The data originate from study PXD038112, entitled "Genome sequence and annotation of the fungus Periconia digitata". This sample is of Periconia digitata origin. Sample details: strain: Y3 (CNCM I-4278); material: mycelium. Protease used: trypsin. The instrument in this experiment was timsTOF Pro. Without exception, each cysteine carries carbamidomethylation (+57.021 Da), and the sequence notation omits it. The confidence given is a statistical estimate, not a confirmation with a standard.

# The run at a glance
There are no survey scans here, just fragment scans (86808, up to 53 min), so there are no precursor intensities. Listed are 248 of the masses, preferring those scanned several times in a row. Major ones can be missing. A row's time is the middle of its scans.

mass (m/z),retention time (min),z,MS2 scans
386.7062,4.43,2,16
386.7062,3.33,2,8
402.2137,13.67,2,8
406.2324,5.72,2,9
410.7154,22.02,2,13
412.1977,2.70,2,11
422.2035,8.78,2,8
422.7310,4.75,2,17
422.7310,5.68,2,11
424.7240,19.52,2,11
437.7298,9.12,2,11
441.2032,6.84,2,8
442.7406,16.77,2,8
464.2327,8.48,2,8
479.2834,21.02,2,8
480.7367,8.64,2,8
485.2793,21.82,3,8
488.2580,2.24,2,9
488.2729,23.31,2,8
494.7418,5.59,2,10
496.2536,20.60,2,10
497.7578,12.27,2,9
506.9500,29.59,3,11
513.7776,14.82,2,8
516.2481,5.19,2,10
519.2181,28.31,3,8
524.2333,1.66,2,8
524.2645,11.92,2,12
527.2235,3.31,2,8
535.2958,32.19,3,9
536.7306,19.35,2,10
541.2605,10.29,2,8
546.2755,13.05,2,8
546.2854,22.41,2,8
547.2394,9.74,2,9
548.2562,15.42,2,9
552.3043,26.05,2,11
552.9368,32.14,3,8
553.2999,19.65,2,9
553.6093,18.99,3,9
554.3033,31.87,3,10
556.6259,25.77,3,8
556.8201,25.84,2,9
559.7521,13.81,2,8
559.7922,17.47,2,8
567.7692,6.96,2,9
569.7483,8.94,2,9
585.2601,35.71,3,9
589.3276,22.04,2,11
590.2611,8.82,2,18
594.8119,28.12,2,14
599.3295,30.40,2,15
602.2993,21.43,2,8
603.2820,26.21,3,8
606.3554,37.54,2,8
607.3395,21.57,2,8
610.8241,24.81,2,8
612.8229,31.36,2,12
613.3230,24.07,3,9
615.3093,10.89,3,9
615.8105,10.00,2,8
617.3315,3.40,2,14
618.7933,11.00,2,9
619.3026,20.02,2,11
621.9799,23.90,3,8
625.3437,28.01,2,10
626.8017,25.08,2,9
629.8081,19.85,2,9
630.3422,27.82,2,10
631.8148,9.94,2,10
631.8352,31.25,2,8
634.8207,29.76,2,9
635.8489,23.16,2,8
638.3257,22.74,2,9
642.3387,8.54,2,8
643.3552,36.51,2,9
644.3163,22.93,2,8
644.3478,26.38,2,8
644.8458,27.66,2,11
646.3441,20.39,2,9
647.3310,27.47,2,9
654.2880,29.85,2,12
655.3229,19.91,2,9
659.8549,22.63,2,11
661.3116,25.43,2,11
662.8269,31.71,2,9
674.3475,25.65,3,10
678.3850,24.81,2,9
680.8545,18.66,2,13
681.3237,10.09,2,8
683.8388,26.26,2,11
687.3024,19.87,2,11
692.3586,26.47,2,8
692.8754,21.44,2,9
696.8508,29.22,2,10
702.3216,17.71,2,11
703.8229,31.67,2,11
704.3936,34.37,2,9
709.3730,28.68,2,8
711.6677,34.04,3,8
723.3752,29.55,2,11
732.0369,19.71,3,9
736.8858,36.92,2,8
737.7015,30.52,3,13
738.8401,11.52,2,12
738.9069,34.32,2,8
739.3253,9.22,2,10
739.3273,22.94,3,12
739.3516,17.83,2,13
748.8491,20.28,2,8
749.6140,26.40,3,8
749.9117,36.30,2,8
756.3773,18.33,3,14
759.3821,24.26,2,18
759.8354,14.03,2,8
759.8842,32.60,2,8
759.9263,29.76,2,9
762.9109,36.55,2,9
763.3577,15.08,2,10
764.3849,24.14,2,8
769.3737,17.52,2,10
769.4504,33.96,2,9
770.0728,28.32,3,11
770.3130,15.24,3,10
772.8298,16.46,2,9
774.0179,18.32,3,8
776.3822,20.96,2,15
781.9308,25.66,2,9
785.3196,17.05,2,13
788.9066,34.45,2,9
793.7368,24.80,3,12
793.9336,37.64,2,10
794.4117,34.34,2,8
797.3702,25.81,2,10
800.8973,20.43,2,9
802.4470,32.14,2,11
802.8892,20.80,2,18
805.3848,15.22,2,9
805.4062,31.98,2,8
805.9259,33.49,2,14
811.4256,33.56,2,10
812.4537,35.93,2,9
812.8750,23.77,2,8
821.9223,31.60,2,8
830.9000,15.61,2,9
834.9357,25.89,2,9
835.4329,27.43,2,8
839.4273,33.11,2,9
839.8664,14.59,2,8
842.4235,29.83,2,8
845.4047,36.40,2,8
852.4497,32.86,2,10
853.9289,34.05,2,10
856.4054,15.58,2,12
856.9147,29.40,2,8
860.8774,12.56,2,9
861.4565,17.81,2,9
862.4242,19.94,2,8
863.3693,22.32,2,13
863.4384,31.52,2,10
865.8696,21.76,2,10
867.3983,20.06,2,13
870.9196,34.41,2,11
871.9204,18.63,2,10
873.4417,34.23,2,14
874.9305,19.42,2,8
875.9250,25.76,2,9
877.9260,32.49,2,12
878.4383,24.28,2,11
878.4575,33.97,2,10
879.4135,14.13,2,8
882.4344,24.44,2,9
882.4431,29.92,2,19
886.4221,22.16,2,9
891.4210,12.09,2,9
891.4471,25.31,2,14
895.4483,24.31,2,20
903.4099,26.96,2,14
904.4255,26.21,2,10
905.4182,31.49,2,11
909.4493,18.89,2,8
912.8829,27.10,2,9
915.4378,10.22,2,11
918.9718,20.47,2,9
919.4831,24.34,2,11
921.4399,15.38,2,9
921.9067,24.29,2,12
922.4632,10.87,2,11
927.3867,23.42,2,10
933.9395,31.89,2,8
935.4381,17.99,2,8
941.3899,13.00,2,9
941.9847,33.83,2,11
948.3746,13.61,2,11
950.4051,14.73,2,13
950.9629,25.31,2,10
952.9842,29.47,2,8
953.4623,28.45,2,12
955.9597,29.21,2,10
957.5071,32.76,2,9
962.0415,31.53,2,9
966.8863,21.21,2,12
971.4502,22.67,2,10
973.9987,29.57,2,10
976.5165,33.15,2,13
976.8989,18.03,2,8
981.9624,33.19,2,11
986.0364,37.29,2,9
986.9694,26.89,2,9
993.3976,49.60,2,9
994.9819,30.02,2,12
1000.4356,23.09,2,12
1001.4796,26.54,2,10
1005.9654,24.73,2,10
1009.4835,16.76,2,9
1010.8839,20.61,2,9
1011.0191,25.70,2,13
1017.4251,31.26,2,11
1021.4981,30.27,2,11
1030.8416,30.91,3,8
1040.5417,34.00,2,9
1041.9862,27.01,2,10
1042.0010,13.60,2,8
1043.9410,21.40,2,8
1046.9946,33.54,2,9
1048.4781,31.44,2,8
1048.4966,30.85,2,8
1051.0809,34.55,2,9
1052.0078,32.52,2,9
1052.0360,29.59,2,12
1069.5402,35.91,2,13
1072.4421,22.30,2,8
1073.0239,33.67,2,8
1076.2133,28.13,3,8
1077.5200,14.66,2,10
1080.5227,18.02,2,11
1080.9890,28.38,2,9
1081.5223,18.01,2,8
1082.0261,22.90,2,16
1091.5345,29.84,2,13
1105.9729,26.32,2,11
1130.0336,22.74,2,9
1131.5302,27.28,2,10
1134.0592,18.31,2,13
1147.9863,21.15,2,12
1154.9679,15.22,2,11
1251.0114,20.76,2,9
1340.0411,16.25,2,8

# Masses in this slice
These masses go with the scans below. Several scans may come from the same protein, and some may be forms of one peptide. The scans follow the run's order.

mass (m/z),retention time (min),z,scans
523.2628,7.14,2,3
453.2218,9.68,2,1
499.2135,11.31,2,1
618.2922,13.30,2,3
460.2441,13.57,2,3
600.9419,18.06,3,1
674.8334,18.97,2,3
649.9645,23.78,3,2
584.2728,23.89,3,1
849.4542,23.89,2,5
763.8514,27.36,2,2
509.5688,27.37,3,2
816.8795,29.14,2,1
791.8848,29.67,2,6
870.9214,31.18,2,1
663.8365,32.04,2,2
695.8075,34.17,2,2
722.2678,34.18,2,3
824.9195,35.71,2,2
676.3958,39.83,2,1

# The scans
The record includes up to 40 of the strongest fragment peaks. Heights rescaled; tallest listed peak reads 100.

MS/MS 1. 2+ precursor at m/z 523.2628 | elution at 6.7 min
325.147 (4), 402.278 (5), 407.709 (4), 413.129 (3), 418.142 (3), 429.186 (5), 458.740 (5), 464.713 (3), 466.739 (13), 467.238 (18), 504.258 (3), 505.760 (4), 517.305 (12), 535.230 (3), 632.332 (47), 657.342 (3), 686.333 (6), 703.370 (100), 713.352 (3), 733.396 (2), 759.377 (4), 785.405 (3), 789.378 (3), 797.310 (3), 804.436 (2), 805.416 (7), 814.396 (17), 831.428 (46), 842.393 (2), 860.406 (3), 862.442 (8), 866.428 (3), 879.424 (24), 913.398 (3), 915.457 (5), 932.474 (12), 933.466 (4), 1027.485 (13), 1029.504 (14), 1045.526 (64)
Match: (ac)-ATQADDVKR (prob. 99%)
From: O-methyltransferase (PDIGIT_LOCUS7269, A0A9W4UE31)
Peak annotations: 325.147 [b3-H2O] | 402.278 [y3] | 407.709 [y7-NH3++] | 466.739 [y8++] | 517.305 [y4] | 632.332 [y5] | 686.333 [y6-NH3] | 703.370 [y6] | 814.396 [y7-NH3] | 831.428 [y7] | 915.457 [y8-NH3] | 932.474 [y8] | 1045.526 [precursor]

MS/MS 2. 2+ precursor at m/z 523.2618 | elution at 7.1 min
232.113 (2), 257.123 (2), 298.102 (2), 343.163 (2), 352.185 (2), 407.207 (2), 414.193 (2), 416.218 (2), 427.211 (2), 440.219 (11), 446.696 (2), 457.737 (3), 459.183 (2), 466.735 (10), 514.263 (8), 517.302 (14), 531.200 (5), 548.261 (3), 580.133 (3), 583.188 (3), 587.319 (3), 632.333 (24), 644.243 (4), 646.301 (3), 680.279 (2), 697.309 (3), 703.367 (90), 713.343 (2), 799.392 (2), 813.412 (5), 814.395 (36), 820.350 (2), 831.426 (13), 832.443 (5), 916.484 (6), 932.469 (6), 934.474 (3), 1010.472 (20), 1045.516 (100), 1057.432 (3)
The same precursor as scan 1 and at about the same time. Shared peaks include that scan's y4, y5, y6, y7, y8 and y8++.
Match: (ac)-ATQADDVKR (prob. 99%)
From: O-methyltransferase (PDIGIT_LOCUS7269, A0A9W4UE31)
Peak annotations: 343.163 [b3] | 352.185 [y6++] | 407.207 [y7-H2O++] | 414.193 [b4] | 416.218 [y7++] | 427.211 [b8-H2O++] | 457.737 [y8-H2O++] | 466.735 [y8++] | 514.263 [precursor-H2O++] | 517.302 [y4] | 632.333 [y5] | 644.243 [b6] | 703.367 [y6] | 813.412 [y7-H2O] | 814.395 [y7-NH3] | 831.426 [y7] | 932.469 [y8] | 1045.516 [precursor]

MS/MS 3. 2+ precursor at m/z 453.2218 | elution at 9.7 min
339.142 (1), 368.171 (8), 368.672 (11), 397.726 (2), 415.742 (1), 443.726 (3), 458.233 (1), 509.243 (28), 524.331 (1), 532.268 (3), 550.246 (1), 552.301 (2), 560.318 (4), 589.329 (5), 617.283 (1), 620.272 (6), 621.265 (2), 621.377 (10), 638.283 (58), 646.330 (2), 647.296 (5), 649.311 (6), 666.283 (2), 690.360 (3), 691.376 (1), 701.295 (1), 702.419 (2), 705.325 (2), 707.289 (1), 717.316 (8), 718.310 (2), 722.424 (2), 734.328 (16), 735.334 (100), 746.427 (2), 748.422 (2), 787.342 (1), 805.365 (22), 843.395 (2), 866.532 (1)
Match: AVPEYNGR (prob. 45%)
From: O-methyltransferase (PDIGIT_LOCUS7269, A0A9W4UE31), if the peptide is right
Peak annotations: 368.171 [y6++] | 509.243 [y4] | 620.272 [y5-H2O] | 621.265 [y5-NH3] | 638.283 [y5] | 718.310 [y6-NH3] | 735.334 [y6]

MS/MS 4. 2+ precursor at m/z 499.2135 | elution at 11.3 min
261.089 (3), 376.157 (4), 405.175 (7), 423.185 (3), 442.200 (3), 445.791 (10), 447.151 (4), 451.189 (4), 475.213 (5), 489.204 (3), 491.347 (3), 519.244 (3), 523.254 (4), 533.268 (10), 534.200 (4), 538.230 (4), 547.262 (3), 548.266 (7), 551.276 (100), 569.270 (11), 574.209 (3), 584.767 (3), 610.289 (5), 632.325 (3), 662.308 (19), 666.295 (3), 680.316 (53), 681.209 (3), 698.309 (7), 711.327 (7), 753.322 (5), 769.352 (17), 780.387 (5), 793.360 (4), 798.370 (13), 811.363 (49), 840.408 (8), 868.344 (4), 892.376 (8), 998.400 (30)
Match: DAMEPGYSK (prob. 90%)
From: O-methyltransferase (PDIGIT_LOCUS7269, A0A9W4UE31)
Peak annotations: 261.089 [internal-ME] | 405.175 [internal-PGYS] | 447.151 [b4] | 533.268 [y5-H2O] | 551.276 [y5] | 662.308 [y6-H2O] | 680.316 [y6] | 793.360 [y7-H2O] | 811.363 [y7]

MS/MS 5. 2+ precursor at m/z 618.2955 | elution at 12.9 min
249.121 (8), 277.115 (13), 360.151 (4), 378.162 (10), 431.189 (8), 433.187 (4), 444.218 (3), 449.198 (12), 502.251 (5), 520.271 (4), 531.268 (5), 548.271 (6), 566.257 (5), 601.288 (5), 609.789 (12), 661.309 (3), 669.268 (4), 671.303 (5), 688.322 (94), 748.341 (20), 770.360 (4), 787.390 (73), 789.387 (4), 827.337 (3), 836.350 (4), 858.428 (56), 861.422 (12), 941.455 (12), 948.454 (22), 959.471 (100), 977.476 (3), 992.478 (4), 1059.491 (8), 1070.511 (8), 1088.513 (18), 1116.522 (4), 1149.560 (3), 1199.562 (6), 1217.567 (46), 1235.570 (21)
Match: FETAVADNGSPK (prob. 90%)
From: O-methyltransferase (PDIGIT_LOCUS7269, A0A9W4UE31)
Peak annotations: 249.121 [a2] | 277.115 [b2] | 360.151 [b3-H2O] | 378.162 [b3] | 431.189 [b4-H2O] | 449.198 [b4] | 502.251 [y5] | 520.271 [a5] | 548.271 [b5] | 601.288 [b6-H2O] | 609.789 [precursor-NH3++] | 671.303 [y7-NH3] | 688.322 [y7] | 770.360 [y8-NH3] | 787.390 [y8] | 858.428 [y9] | 941.455 [y10-H2O] | 959.471 [y10] | 1070.511 [y11-H2O] | 1088.513 [y11]

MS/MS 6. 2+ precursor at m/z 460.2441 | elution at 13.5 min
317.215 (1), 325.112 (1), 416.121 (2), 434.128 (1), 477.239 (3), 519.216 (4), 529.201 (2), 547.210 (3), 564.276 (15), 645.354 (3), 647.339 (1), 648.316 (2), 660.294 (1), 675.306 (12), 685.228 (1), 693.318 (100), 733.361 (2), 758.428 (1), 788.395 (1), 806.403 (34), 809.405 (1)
Match: LIESCGLK (prob. 99%)
From: O-methyltransferase (PDIGIT_LOCUS7269, A0A9W4UE31)
Peak annotations: 317.215 [y3] | 434.128 [internal-ESCG] | 477.239 [y4] | 564.276 [y5] | 660.294 [b6] | 675.306 [y6-H2O] | 693.318 [y6] | 788.395 [y7-H2O] | 806.403 [y7]

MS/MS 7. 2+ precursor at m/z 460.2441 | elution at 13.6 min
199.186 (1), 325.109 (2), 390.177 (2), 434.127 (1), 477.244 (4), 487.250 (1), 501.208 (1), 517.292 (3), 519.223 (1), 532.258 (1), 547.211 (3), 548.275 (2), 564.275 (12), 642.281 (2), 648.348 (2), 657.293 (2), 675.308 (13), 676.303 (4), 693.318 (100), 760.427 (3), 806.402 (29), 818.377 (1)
The same precursor as scan 6 and at about the same time. The peaks in common include scan 6's y4, y5, y6 and y7.
Match: LIESCGLK (prob. 99%)
From: O-methyltransferase (PDIGIT_LOCUS7269, A0A9W4UE31)
Peak annotations: 477.244 [y4] | 564.275 [y5] | 642.281 [b6-H2O] | 675.308 [y6-H2O] | 676.303 [y6-NH3] | 693.318 [y6] | 806.402 [y7]

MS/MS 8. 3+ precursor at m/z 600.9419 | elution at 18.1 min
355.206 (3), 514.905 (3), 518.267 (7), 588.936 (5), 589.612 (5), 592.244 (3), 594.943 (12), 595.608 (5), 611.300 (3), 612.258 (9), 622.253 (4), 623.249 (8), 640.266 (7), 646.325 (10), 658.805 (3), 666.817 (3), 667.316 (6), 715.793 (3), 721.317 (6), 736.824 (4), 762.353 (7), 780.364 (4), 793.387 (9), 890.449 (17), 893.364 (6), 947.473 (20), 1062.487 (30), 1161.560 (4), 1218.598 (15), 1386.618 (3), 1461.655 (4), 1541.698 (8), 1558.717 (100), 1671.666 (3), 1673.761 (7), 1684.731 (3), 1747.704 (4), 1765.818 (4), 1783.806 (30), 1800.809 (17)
Match: QNPENGVDGPFQYAHK (prob. 99%)
From: O-methyltransferase (PDIGIT_LOCUS7269, A0A9W4UE31)
Peak annotations: 355.206 [y3] | 518.267 [y4] | 594.943 [precursor-H2O+++] | 612.258 [internal-PENGVD] | 622.253 [b6-H2O] | 623.249 [b6-NH3] | 640.266 [b6] | 646.325 [y5] | 666.817 [y12++] | 721.317 [b7-H2O] | 793.387 [y6] | 890.449 [y7] | 893.364 [b9-H2O] | 947.473 [y8] | 1062.487 [y9] | 1161.560 [y10] | 1218.598 [y11] | 1461.655 [y13] | 1541.698 [y14-NH3] | 1558.717 [y14] | 1800.809 [precursor]

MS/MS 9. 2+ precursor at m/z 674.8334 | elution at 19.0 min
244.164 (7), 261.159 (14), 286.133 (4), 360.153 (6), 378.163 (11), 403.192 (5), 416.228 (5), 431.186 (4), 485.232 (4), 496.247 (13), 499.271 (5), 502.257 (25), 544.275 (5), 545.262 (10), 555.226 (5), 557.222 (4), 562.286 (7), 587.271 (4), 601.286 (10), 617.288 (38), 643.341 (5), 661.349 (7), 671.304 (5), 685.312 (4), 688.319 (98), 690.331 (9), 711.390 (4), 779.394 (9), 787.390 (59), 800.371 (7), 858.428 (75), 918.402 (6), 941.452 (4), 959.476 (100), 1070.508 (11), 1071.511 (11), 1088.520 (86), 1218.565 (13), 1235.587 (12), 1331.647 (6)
Relative to scan 5, the neutral mass is about 113.08 Da heavier. The peaks in common include scan 5's y5, y7, y8, y9, y10 and y11. Shifted by that mass: that scan's b4 to 562.286 (b5 here), b5 to 661.349 (b6 here).
Match: IFETAVADNGSPK (prob. 99%)
From: O-methyltransferase (PDIGIT_LOCUS7269, A0A9W4UE31)
Peak annotations: 244.164 [y2] | 261.159 [b2] | 360.153 [internal-FET-H2O] | 378.163 [internal-FET] | 485.232 [y5-NH3] | 502.257 [y5] | 544.275 [b5-H2O] | 562.286 [b5] | 617.288 [y6] | 643.341 [b6-H2O] | 661.349 [b6] | 671.304 [y7-NH3] | 688.319 [y7] | 787.390 [y8] | 858.428 [y9] | 959.476 [y10] | 1070.508 [y11-H2O] | 1071.511 [y11-H2O isotope] | 1088.520 [y11] | 1218.565 [y12-NH3] | 1235.587 [y12]

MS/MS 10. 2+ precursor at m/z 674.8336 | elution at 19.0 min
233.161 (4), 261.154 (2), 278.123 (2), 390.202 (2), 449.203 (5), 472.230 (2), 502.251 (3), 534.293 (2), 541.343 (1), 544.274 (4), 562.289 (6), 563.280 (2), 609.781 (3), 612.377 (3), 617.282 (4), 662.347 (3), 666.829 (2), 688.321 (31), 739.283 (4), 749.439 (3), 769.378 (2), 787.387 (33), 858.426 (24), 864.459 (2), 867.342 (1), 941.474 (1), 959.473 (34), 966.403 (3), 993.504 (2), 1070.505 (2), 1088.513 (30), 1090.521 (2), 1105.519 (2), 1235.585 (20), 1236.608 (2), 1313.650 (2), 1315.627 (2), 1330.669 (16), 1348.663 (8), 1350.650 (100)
Same precursor as scan 9 and at about the same time. The peaks in common include that scan's y5, y6, y7, y8, y9, y10, y11 and y12.
Match: IFETAVADNGSPK (prob. 99%)
From: O-methyltransferase (PDIGIT_LOCUS7269, A0A9W4UE31)
Peak annotations: 233.161 [a2] | 261.154 [b2] | 390.202 [b3] | 449.203 [internal-FETA] | 502.251 [y5] | 544.274 [b5-H2O] | 562.289 [b5] | 609.781 [y12-NH3++] | 617.282 [y6] | 688.321 [y7] | 769.378 [y8-H2O] | 787.387 [y8] | 858.426 [y9] | 941.474 [y10-H2O] | 959.473 [y10] | 1070.505 [y11-H2O] | 1088.513 [y11] | 1105.519 [b11] | 1235.585 [y12] | 1348.663 [precursor]
Probable co-eluting peptide: DLEEDHAGVPLR/2 at m/z 675.83, with 541.343 [y5] | 612.377 [y6] | 739.283 [b6] | 749.439 [y7] | 864.459 [y8] | 867.342 [b8] | 993.504 [y9]

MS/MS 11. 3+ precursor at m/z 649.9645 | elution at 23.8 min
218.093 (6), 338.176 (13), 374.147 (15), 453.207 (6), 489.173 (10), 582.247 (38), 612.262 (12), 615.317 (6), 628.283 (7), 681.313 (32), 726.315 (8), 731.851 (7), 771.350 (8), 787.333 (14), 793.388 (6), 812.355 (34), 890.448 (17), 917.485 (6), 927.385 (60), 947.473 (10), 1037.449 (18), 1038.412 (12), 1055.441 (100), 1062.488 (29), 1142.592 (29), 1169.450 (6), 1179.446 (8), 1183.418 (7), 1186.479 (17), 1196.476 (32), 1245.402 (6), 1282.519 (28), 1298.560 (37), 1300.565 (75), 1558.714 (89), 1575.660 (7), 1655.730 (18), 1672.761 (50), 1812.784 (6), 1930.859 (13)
Relative to scan 8, this peptide measures about 147.07 Da heavier. Shared peaks include that scan's y6, y7, y8, y9 and y14. Shifted by that mass: scan 8's b6 to 787.333 (b7 here).
Match: FQNPENGVDGPFQYAHK (prob. 90%)
From: O-methyltransferase (PDIGIT_LOCUS7269, A0A9W4UE31)
Peak annotations: 338.176 [y3-NH3] | 612.262 [internal-PENGVD] | 771.350 [y14-NH3++] | 787.333 [b7] | 793.388 [y6] | 890.448 [y7] | 947.473 [y8] | 1062.488 [y9] | 1558.714 [y14] | 1575.660 [b14-H2O] | 1655.730 [y15-NH3] | 1672.761 [y15]
Probable co-eluting peptide: NMQDMVEDYR/2 at m/z 650.76, with 374.147 [b3] | 453.207 [y3] | 489.173 [b4] | 582.247 [y4] | 681.313 [y5] | 812.355 [y6] | 927.385 [y7] | 1055.441 [y8] | 1186.479 [y9]

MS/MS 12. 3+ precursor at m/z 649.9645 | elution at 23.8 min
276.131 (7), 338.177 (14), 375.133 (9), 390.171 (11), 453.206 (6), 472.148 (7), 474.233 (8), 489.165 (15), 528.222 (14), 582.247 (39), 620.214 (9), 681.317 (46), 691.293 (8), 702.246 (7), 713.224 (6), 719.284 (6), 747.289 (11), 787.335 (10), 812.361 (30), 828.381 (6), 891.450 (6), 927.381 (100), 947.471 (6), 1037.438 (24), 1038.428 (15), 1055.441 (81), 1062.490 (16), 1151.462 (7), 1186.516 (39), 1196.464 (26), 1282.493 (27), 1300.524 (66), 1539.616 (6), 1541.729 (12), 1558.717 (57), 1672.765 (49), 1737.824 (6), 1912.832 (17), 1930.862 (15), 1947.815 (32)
The same precursor as scan 11 and at about the same time. Recurring here: that scan's b7, y8, y9, y14 and y15.
Match: FQNPENGVDGPFQYAHK (prob. 90%)
From: O-methyltransferase (PDIGIT_LOCUS7269, A0A9W4UE31)
Peak annotations: 276.131 [b2] | 338.177 [y3-NH3] | 390.171 [b3] | 474.233 [y8++] | 787.335 [b7] | 828.381 [y15-NH3++] | 947.471 [y8] | 1062.490 [y9] | 1541.729 [y14-NH3] | 1558.717 [y14] | 1672.765 [y15]
Probable co-eluting peptide: NMQDMVEDYR/2 at m/z 650.76, with 453.206 [y3] | 582.247 [y4] | 620.214 [b5] | 681.317 [y5] | 719.284 [b6] | 927.381 [y7] | 1055.441 [y8]

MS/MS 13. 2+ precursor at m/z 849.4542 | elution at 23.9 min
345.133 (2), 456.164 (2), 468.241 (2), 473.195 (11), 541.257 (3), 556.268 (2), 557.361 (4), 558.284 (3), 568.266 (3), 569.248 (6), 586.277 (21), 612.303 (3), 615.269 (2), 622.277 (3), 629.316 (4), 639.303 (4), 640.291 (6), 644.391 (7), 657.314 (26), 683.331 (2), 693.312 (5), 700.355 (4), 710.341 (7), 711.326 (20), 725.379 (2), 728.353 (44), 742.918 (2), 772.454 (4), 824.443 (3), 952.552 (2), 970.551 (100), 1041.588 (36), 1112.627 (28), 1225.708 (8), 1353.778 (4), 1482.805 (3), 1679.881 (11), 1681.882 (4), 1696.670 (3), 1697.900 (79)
Match: TNEQLAAPTGASPTLVK (prob. 99%)
From: O-methyltransferase (PDIGIT_LOCUS7269, A0A9W4UE31)
Peak annotations: 345.133 [b3] | 456.164 [b4-NH3] | 473.195 [b4] | 557.361 [y5] | 558.284 [a5] | 568.266 [b5-H2O] | 569.248 [b5-NH3] | 586.277 [b5] | 639.303 [b6-H2O] | 640.291 [b6-NH3] | 644.391 [y6] | 657.314 [b6] | 700.355 [a7] | 710.341 [b7-H2O] | 711.326 [b7-NH3] | 728.353 [b7] | 772.454 [y8] | 952.552 [y10-H2O] | 970.551 [y10] | 1041.588 [y11] | 1112.627 [y12] | 1225.708 [y13] | 1353.778 [y14] | 1482.805 [y15] | 1697.900 [precursor]

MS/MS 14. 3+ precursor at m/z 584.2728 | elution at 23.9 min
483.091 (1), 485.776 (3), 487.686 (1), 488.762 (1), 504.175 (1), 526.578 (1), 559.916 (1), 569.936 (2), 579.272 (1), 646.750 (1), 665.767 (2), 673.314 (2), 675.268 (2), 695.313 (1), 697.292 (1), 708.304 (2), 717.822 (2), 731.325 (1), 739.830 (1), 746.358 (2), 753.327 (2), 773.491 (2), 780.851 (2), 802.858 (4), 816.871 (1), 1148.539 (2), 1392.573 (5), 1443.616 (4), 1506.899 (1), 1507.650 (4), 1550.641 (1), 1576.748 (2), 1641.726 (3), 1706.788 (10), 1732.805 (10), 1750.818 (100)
Match: TNEQLAAPTGASPTLVK + an iron(III) ion in place of three protons (+52.911 Da) (site open) (prob. 30%)
From: O-methyltransferase (PDIGIT_LOCUS7269, A0A9W4UE31), if the peptide is right
Peak annotations: 485.776 [y10++] | 816.871 [y16-NH3++] | 1392.573 [b14] | 1750.818 [precursor]

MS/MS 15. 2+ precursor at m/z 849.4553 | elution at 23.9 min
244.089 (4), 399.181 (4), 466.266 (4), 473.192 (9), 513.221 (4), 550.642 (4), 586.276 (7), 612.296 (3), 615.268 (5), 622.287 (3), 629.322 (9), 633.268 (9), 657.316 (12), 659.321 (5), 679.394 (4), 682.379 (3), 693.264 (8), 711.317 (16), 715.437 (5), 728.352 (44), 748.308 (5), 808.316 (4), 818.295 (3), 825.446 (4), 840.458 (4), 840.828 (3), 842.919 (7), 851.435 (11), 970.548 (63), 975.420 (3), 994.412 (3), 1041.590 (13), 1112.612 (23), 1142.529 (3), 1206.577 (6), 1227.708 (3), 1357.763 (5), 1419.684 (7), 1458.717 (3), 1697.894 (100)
Same precursor as scan 13 and at about the same time. Shared peaks include that scan's b4, b5, b6, b7, y10, y11 and y12.
Match: TNEQLAAPTGASPTLVK (prob. 90%)
From: O-methyltransferase (PDIGIT_LOCUS7269, A0A9W4UE31)
Peak annotations: 244.089 [internal-NE] | 473.192 [b4] | 586.276 [b5] | 629.322 [a6] | 657.316 [b6] | 711.317 [b7-NH3] | 715.437 [y7] | 728.352 [b7] | 840.458 [precursor-H2O++] | 970.548 [y10] | 1041.590 [y11] | 1112.612 [y12] | 1697.894 [precursor]

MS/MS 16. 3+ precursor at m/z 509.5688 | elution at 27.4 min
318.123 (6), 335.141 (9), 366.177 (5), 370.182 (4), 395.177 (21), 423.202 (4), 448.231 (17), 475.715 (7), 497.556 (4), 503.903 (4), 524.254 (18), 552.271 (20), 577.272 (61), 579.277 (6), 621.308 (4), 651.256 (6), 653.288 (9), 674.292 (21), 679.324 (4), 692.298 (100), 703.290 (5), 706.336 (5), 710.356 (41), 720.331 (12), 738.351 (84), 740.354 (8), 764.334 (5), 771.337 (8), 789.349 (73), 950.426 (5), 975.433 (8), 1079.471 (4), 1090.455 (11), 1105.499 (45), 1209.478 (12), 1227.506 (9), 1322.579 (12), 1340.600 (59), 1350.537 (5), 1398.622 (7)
Match: SVLHDWPDELCR (prob. 99%)
From: O-methyltransferase (PDIGIT_LOCUS7269, A0A9W4UE31)
Peak annotations: 318.123 [y2-NH3] | 335.141 [y2] | 366.177 [internal-LHD] | 395.177 [y6++] | 448.231 [y3] | 475.715 [b8++] | 503.903 [precursor-NH3+++] | 552.271 [b5] | 577.272 [y4] | 674.292 [y5-H2O] | 692.298 [y5] | 710.356 [a6] | 720.331 [y11++] | 738.351 [b6] | 771.337 [y6-H2O] | 789.349 [y6] | 950.426 [b8] | 975.433 [y7] | 1079.471 [b9] | 1090.455 [y8] | 1209.478 [y9-H2O] | 1227.506 [y9] | 1322.579 [y10-H2O] | 1340.600 [y10]

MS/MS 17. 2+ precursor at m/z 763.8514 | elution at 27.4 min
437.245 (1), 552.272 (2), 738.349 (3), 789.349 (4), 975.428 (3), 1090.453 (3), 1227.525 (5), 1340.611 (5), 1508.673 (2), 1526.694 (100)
The same neutral mass as scan 16, in a different charge state and at about the same time. The peaks in common include scan 16's b5, b6, y6, y7, y8 and y9.
Match: SVLHDWPDELCR (prob. 90%)
From: O-methyltransferase (PDIGIT_LOCUS7269, A0A9W4UE31)
Peak annotations: 437.245 [b4] | 552.272 [b5] | 738.349 [b6] | 789.349 [y6] | 975.428 [y7] | 1090.453 [y8] | 1227.525 [y9] | 1526.694 [precursor]

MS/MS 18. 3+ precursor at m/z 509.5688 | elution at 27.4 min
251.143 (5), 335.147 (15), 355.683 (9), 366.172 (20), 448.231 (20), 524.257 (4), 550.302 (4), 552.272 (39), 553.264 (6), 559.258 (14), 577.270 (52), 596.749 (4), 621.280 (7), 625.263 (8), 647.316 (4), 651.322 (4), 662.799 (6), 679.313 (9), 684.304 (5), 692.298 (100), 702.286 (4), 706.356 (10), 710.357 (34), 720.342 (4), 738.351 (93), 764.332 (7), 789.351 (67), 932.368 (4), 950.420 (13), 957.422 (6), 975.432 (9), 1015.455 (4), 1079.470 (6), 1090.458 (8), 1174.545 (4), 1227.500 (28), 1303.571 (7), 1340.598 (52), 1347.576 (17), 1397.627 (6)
The same precursor as scan 16 and at about the same time. Shared peaks include that scan's y4, y5, y6, y7, y8, y9, y10 and y11++.
Match: SVLHDWPDELCR (prob. 99%)
From: O-methyltransferase (PDIGIT_LOCUS7269, A0A9W4UE31)
Peak annotations: 335.147 [y2] | 366.172 [internal-LHD] | 448.231 [y3] | 552.272 [b5] | 559.258 [y4-H2O] | 577.270 [y4] | 692.298 [y5] | 710.357 [a6] | 720.342 [y11++] | 738.351 [b6] | 789.351 [y6] | 950.420 [b8] | 957.422 [y7-H2O] | 975.432 [y7] | 1079.470 [b9] | 1090.458 [y8] | 1174.545 [b10-H2O] | 1227.500 [y9] | 1340.598 [y10]

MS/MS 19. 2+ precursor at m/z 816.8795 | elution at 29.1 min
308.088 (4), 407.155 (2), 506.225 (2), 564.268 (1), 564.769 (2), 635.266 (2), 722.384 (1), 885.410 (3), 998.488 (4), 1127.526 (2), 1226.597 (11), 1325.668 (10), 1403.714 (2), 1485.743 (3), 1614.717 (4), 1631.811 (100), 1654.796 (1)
Match: NKGDGNEGLIEVVCE (prob. 90%)
From: O-methyltransferase (PDIGIT_LOCUS7269, A0A9W4UE31)
Peak annotations: 308.088 [y2] | 407.155 [y3] | 506.225 [y4] | 564.268 [b11++] | 635.266 [y5] | 885.410 [b9] | 998.488 [b10] | 1127.526 [b11] | 1226.597 [b12] | 1325.668 [b13]

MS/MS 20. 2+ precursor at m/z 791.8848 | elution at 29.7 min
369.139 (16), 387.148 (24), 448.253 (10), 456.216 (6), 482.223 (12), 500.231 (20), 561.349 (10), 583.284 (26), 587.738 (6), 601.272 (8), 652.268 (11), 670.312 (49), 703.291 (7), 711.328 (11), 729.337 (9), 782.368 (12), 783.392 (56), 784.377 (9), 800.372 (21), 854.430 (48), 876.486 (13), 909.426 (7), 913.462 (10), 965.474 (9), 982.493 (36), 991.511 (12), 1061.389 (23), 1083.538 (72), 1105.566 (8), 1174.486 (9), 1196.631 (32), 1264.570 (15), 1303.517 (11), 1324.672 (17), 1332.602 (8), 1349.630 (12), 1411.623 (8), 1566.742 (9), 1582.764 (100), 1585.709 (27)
Match: EEQITQALSQVEAH (prob. 99%)
From: O-methyltransferase (PDIGIT_LOCUS7269, A0A9W4UE31)
Peak annotations: 369.139 [b3-H2O] | 387.148 [b3] | 482.223 [b4-H2O] | 500.231 [b4] | 583.284 [y5] | 601.272 [b5] | 670.312 [y6] | 711.328 [b6-H2O] | 729.337 [b6] | 782.368 [b7-H2O] | 783.392 [y7] | 800.372 [b7] | 854.430 [y8] | 913.462 [b8] | 965.474 [y9-NH3] | 982.493 [y9] | 1083.538 [y10] | 1196.631 [y11] | 1324.672 [y12] | 1582.764 [precursor]

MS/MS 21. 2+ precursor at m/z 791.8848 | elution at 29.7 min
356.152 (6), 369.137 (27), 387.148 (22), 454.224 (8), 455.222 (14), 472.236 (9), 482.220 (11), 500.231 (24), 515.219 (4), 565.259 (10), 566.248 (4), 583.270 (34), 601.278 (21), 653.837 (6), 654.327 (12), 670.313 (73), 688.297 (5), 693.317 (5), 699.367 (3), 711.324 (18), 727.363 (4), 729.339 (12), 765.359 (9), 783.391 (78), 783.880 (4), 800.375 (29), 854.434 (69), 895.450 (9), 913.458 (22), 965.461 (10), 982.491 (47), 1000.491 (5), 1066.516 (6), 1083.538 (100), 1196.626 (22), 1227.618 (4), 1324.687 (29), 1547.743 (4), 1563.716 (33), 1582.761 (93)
Same precursor as scan 20 and at about the same time. Recurring here: that scan's b8, y6, y7, y8, y9, y10, y11 and y12.
Match: EEQITQALSQVEAH (prob. 99%)
From: O-methyltransferase (PDIGIT_LOCUS7269, A0A9W4UE31)
Peak annotations: 356.152 [y3] | 369.137 [b3-H2O] | 387.148 [b3] | 455.222 [y4] | 472.236 [a4] | 482.220 [b4-H2O] | 500.231 [b4] | 566.248 [y5-NH3] | 583.270 [b5-H2O] | 601.278 [b5] | 653.837 [y12-H2O++] | 654.327 [y12-NH3++] | 670.313 [y6] | 711.324 [b6-H2O] | 727.363 [y13++] | 729.339 [b6] | 783.391 [y7] | 800.375 [b7] | 854.434 [y8] | 895.450 [b8-H2O] | 913.458 [b8] | 965.461 [y9-NH3] | 982.491 [y9] | 1000.491 [b9] | 1066.516 [y10-NH3] | 1083.538 [y10] | 1196.626 [y11] | 1227.618 [b11] | 1324.687 [y12] | 1582.761 [precursor]

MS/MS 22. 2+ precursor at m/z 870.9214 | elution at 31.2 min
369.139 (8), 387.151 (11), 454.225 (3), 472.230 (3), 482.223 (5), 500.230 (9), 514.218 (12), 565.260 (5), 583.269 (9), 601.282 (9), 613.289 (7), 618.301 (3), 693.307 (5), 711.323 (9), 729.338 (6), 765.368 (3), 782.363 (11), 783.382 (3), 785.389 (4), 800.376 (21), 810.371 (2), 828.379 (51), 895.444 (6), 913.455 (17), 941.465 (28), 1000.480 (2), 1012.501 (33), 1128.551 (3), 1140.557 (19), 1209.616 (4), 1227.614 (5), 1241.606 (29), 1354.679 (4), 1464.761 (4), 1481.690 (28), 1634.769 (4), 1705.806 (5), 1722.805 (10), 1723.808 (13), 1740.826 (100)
Against scan 20, this peptide measures about 158.07 Da heavier. The peaks in common include scan 20's b3, b4, b5, b6, b7 and b8. Moved by the same mass: scan 20's y6 to 828.379 (y8 here), y7 to 941.465 (y9 here), y8 to 1012.501 (y10 here), y9 to 1140.557 (y11 here), y10 to 1241.606 (y12 here).
Match: EEQITQALSQVEAHAS (prob. 99%)
From: O-methyltransferase (PDIGIT_LOCUS7269, A0A9W4UE31)
Peak annotations: 369.139 [b3-H2O] | 387.151 [b3] | 482.223 [b4-H2O] | 500.230 [b4] | 514.218 [y5] | 583.269 [b5-H2O] | 601.282 [b5] | 613.289 [y6] | 711.323 [b6-H2O] | 729.338 [b6] | 782.363 [b7-H2O] | 800.376 [b7] | 810.371 [y8-H2O] | 828.379 [y8] | 895.444 [b8-H2O] | 913.455 [b8] | 941.465 [y9] | 1000.480 [b9] | 1012.501 [y10] | 1128.551 [b10] | 1140.557 [y11] | 1209.616 [b11-H2O] | 1227.614 [b11] | 1241.606 [y12] | 1354.679 [y13] | 1740.826 [precursor]

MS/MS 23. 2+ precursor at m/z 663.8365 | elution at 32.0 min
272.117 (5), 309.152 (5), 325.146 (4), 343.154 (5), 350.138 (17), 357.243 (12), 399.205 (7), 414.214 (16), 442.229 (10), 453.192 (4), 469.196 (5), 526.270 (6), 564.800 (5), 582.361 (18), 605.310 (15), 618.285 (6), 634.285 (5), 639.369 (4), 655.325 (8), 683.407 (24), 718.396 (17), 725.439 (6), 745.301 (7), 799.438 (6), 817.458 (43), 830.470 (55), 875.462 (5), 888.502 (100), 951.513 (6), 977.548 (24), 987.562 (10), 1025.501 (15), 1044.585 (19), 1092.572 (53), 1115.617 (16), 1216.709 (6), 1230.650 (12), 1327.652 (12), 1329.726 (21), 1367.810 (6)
Match: AYDFFTPQPIK (prob. 99%)
From: O-methyltransferase (PDIGIT_LOCUS7269, A0A9W4UE31)
Peak annotations: 350.138 [b3] | 357.243 [y3] | 582.361 [y5] | 655.325 [precursor-NH3++] | 683.407 [y6] | 830.470 [y7] | 977.548 [y8] | 1092.572 [y9]

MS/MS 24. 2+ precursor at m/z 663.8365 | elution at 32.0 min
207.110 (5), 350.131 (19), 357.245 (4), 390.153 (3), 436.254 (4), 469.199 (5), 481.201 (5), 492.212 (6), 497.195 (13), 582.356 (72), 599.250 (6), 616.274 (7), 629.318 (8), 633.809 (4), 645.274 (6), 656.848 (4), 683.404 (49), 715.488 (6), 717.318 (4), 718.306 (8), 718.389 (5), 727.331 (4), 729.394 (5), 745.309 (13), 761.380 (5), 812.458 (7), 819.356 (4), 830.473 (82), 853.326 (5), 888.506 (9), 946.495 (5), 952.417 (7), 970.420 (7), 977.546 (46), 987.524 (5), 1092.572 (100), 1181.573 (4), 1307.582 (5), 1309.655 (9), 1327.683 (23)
Same precursor as scan 23 and at about the same time. Recurring here: scan 23's b3, y3, y5, y6, y7, y8 and y9.
Match: AYDFFTPQPIK (prob. 99%)
From: O-methyltransferase (PDIGIT_LOCUS7269, A0A9W4UE31)
Peak annotations: 207.110 [a2] | 350.131 [b3] | 357.245 [y3] | 436.254 [internal-PQPI] | 497.195 [b4] | 582.356 [y5] | 683.404 [y6] | 717.318 [a6] | 745.309 [b6] | 812.458 [y7-H2O] | 830.473 [y7] | 952.417 [b8-H2O] | 970.420 [b8] | 977.546 [y8] | 1092.572 [y9]

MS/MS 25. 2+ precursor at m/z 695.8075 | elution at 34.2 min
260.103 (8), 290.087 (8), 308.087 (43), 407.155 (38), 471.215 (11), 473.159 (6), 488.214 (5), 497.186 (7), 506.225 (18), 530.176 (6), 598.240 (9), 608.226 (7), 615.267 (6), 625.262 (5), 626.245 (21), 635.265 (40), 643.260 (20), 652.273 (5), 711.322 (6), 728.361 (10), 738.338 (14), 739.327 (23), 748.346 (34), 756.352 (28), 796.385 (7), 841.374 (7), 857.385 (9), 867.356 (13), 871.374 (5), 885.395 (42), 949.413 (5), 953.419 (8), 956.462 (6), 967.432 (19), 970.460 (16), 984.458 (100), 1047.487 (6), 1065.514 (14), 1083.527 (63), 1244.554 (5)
Relative to scan 19, the neutral mass is about 242.14 Da lighter. The peaks in common include scan 19's y2, y3, y4 and y5. Shifted by that mass: that scan's b9 to 643.260 (b7 here), b10 to 756.352 (b8 here), b11 to 885.395 (b9 here), b12 to 984.458 (b10 here), b13 to 1083.527 (b11 here).
Match: GDGNEGLIEVVCE (prob. 99%)
From: O-methyltransferase (PDIGIT_LOCUS7269, A0A9W4UE31)
Peak annotations: 260.103 [internal-VC] | 308.087 [y2] | 407.155 [y3] | 473.159 [b5] | 488.214 [y4-H2O] | 506.225 [y4] | 530.176 [b6] | 615.267 [a7] | 625.262 [b7-H2O] | 626.245 [b7-NH3] | 635.265 [y5] | 643.260 [b7] | 738.338 [b8-H2O] | 739.327 [b8-NH3] | 748.346 [y6] | 756.352 [b8] | 885.395 [b9] | 956.462 [a10] | 967.432 [b10-NH3] | 984.458 [b10] | 1047.487 [y9] | 1065.514 [b11-H2O] | 1083.527 [b11]

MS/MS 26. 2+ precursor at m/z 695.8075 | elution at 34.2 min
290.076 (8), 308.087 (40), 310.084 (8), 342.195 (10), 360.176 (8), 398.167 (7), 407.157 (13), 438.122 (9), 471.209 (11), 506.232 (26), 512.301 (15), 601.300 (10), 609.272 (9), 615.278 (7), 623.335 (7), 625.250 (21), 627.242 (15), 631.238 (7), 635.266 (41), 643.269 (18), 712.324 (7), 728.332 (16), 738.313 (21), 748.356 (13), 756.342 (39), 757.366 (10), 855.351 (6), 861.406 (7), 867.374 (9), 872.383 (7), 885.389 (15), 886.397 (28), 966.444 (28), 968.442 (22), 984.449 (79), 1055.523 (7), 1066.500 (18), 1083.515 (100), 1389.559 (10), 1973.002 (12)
Same precursor as scan 25 and at about the same time. Recurring here: scan 25's b9, b10, b11, y2, y3, y4, y5 and y6.
Match: GDGNEGLIEVVCE (prob. 90%)
From: O-methyltransferase (PDIGIT_LOCUS7269, A0A9W4UE31)
Peak annotations: 290.076 [y2-H2O] | 308.087 [y2] | 407.157 [y3] | 506.232 [y4] | 625.250 [b7-H2O] | 635.266 [y5] | 643.269 [b7] | 748.356 [y6] | 756.342 [b8] | 867.374 [b9-H2O] | 885.389 [b9] | 966.444 [b10-H2O] | 984.449 [b10] | 1055.523 [a11] | 1066.500 [b11-NH3] | 1083.515 [b11]

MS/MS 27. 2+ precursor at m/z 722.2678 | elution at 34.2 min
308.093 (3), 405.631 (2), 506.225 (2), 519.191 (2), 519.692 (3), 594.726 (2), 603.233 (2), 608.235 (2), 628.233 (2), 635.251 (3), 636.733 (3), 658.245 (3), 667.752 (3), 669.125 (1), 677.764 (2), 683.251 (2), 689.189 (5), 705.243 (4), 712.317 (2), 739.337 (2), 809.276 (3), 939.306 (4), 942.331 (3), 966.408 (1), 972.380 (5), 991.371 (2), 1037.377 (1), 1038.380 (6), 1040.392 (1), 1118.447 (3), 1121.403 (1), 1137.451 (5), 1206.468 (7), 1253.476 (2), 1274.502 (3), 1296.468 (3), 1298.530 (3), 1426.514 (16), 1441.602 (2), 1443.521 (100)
Match: GDGNEGLIEVVCE with an iron(III) ion in place of three protons (+52.911 Da); the site is not settled (prob. 40%)
From: O-methyltransferase (PDIGIT_LOCUS7269, A0A9W4UE31), if the peptide is right
Peak annotations: 308.093 [y2] | 506.225 [y4] | 739.337 [b8-NH3] | 1037.377 [b10] | 1118.447 [b11-H2O] | 1253.476 [y11-H2O] | 1296.468 [b12] | 1443.521 [precursor]

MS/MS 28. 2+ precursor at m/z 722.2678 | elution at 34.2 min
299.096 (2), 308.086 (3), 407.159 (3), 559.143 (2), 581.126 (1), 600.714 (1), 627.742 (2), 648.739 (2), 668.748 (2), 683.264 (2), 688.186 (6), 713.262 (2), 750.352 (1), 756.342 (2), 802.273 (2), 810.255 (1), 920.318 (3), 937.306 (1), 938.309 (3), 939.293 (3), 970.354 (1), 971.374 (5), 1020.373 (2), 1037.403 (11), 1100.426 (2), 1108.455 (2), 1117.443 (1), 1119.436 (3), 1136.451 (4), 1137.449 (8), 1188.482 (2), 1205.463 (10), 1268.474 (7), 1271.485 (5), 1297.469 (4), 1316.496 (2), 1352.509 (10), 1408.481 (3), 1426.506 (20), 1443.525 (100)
Against scan 25, this peptide measures about 52.92 Da heavier. The peaks in common include scan 25's b8, y2 and y3. Moved by the same mass: scan 25's b9 to 938.309, b11 to 1136.451, y5 to 688.186, y9 to 1100.426.
Match: GDGNEGLIEVVCE plus an iron(III) ion in place of three protons (+52.911 Da), site not determined (prob. 90%)
From: O-methyltransferase (PDIGIT_LOCUS7269, A0A9W4UE31)
Peak annotations: 308.086 [y2] | 407.159 [y3] | 688.186 [y5] | 713.262 [precursor-H2O++] | 756.342 [b8] | 938.309 [b9] | 971.374 [y8] | 1100.426 [y9] | 1108.455 [a11] | 1119.436 [b11-NH3] | 1136.451 [b11] | 1271.485 [y11] | 1443.525 [precursor]

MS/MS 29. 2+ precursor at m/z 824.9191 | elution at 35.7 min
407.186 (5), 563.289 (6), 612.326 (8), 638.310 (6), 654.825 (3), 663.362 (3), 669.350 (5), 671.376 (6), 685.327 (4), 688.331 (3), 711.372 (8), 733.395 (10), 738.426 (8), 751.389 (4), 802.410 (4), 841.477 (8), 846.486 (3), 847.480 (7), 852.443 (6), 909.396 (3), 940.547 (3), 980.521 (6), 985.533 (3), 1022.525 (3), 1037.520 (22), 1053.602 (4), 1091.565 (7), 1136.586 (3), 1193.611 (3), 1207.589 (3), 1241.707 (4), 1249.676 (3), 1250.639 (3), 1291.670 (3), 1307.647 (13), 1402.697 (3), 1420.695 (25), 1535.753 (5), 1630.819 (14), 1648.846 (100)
Match: IDLGGGVGQTLQDFTK (prob. 99%)
From: O-methyltransferase (PDIGIT_LOCUS7269, A0A9W4UE31)
Peak annotations: 612.326 [b7] | 638.310 [y5] | 669.350 [b8] | 733.395 [y6-H2O] | 751.389 [y6] | 852.443 [y7] | 1037.520 [y9] | 1136.586 [y10] | 1193.611 [y11] | 1250.639 [y12] | 1307.647 [y13] | 1402.697 [y14-H2O] | 1535.753 [y15] | 1648.846 [precursor]

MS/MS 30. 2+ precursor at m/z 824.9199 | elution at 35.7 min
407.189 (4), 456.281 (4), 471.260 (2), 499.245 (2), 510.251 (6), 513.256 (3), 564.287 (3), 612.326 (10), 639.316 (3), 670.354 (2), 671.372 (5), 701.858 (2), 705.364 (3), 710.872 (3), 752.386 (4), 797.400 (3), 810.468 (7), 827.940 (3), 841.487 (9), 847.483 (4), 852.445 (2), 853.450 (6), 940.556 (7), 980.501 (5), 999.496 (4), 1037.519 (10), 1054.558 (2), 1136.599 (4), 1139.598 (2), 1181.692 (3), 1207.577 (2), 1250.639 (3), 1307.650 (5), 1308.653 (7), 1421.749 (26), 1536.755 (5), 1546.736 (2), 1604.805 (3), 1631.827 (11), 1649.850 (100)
Same precursor as scan 29 and at about the same time. Recurring here: that scan's b7, y7, y9, y10, y12 and y13.
Match: IDLGGGVGQTLQDFTK (prob. 99%)
From: O-methyltransferase (PDIGIT_LOCUS7269, A0A9W4UE31)
Peak annotations: 510.251 [y4] | 513.256 [b6] | 612.326 [b7] | 701.858 [y14-H2O++] | 710.872 [y14++] | 797.400 [b9] | 852.445 [y7] | 980.501 [y8] | 1037.519 [y9] | 1136.599 [y10] | 1139.598 [b12] | 1250.639 [y12] | 1307.650 [y13] | 1308.653 [y13 isotope]

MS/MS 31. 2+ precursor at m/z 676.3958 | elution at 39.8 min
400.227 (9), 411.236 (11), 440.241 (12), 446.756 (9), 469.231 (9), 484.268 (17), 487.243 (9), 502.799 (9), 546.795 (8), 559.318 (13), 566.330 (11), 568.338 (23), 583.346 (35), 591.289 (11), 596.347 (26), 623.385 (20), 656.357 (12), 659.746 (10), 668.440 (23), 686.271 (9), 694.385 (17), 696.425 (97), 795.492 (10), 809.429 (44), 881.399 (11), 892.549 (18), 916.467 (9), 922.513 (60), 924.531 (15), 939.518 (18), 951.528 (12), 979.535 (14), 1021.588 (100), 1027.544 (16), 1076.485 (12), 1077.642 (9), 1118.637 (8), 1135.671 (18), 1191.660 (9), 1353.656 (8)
Match: LVLQELPEVIGAA (prob. 80%)
From: O-methyltransferase (PDIGIT_LOCUS7269, A0A9W4UE31), if the peptide is right
Peak annotations: 559.318 [y6] | 583.346 [b5] | 656.357 [y7] | 696.425 [b6] | 922.513 [b8] | 1021.588 [b9]

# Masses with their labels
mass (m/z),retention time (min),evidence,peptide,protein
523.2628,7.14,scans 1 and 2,(ac)-ATQADDVKR,O-methyltransferase (A0A9W4UE31)
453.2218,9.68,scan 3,AVPEYNGR (only a guess),"O-methyltransferase (A0A9W4UE31), if the peptide is right"
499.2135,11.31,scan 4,DAMEPGYSK,O-methyltransferase (A0A9W4UE31)
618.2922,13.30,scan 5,FETAVADNGSPK,O-methyltransferase (A0A9W4UE31)
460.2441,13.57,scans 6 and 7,LIESCGLK,O-methyltransferase (A0A9W4UE31)
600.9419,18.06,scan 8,QNPENGVDGPFQYAHK,O-methyltransferase (A0A9W4UE31)
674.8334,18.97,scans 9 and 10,IFETAVADNGSPK,O-methyltransferase (A0A9W4UE31)
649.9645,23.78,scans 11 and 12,FQNPENGVDGPFQYAHK,O-methyltransferase (A0A9W4UE31)
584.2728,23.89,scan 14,TNEQLAAPTGASPTLVK + an iron(III) ion in place of three protons (+52.911 Da) (site open) (only a guess),"O-methyltransferase (A0A9W4UE31), if the peptide is right"
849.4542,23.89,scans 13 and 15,TNEQLAAPTGASPTLVK,O-methyltransferase (A0A9W4UE31)
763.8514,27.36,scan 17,SVLHDWPDELCR,O-methyltransferase (A0A9W4UE31)
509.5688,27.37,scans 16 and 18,SVLHDWPDELCR,O-methyltransferase (A0A9W4UE31)
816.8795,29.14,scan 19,NKGDGNEGLIEVVCE,O-methyltransferase (A0A9W4UE31)
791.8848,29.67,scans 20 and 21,EEQITQALSQVEAH,O-methyltransferase (A0A9W4UE31)
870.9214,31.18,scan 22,EEQITQALSQVEAHAS,O-methyltransferase (A0A9W4UE31)
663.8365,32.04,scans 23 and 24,AYDFFTPQPIK,O-methyltransferase (A0A9W4UE31)
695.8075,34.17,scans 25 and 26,GDGNEGLIEVVCE,O-methyltransferase (A0A9W4UE31)
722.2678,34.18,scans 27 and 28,GDGNEGLIEVVCE with an iron(III) ion in place of three protons (+52.911 Da) (unlocalised),O-methyltransferase (A0A9W4UE31)
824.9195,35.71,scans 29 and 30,IDLGGGVGQTLQDFTK,O-methyltransferase (A0A9W4UE31)
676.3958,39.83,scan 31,LVLQELPEVIGAA (uncertain),"O-methyltransferase (A0A9W4UE31), if the peptide is right"

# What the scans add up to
- Scans 1, 2, 4, 5, 6, 7, 8, 9, 10, 11, 12, 13, 15, 16, 17, 18, 19, 20, 21, 22, 23, 24, 25, 26, 28, 29 and 30: 15 peptides of O-methyltransferase (PDIGIT_LOCUS7269, A0A9W4UE31). These scans cover residues 2-26, 79-108, 169-185, 242-257, 293-303, 312-323, 331-339, 380-387 and 393-407 of its 407 residues. Scans 3, 14, 27 and 31 may belong here too.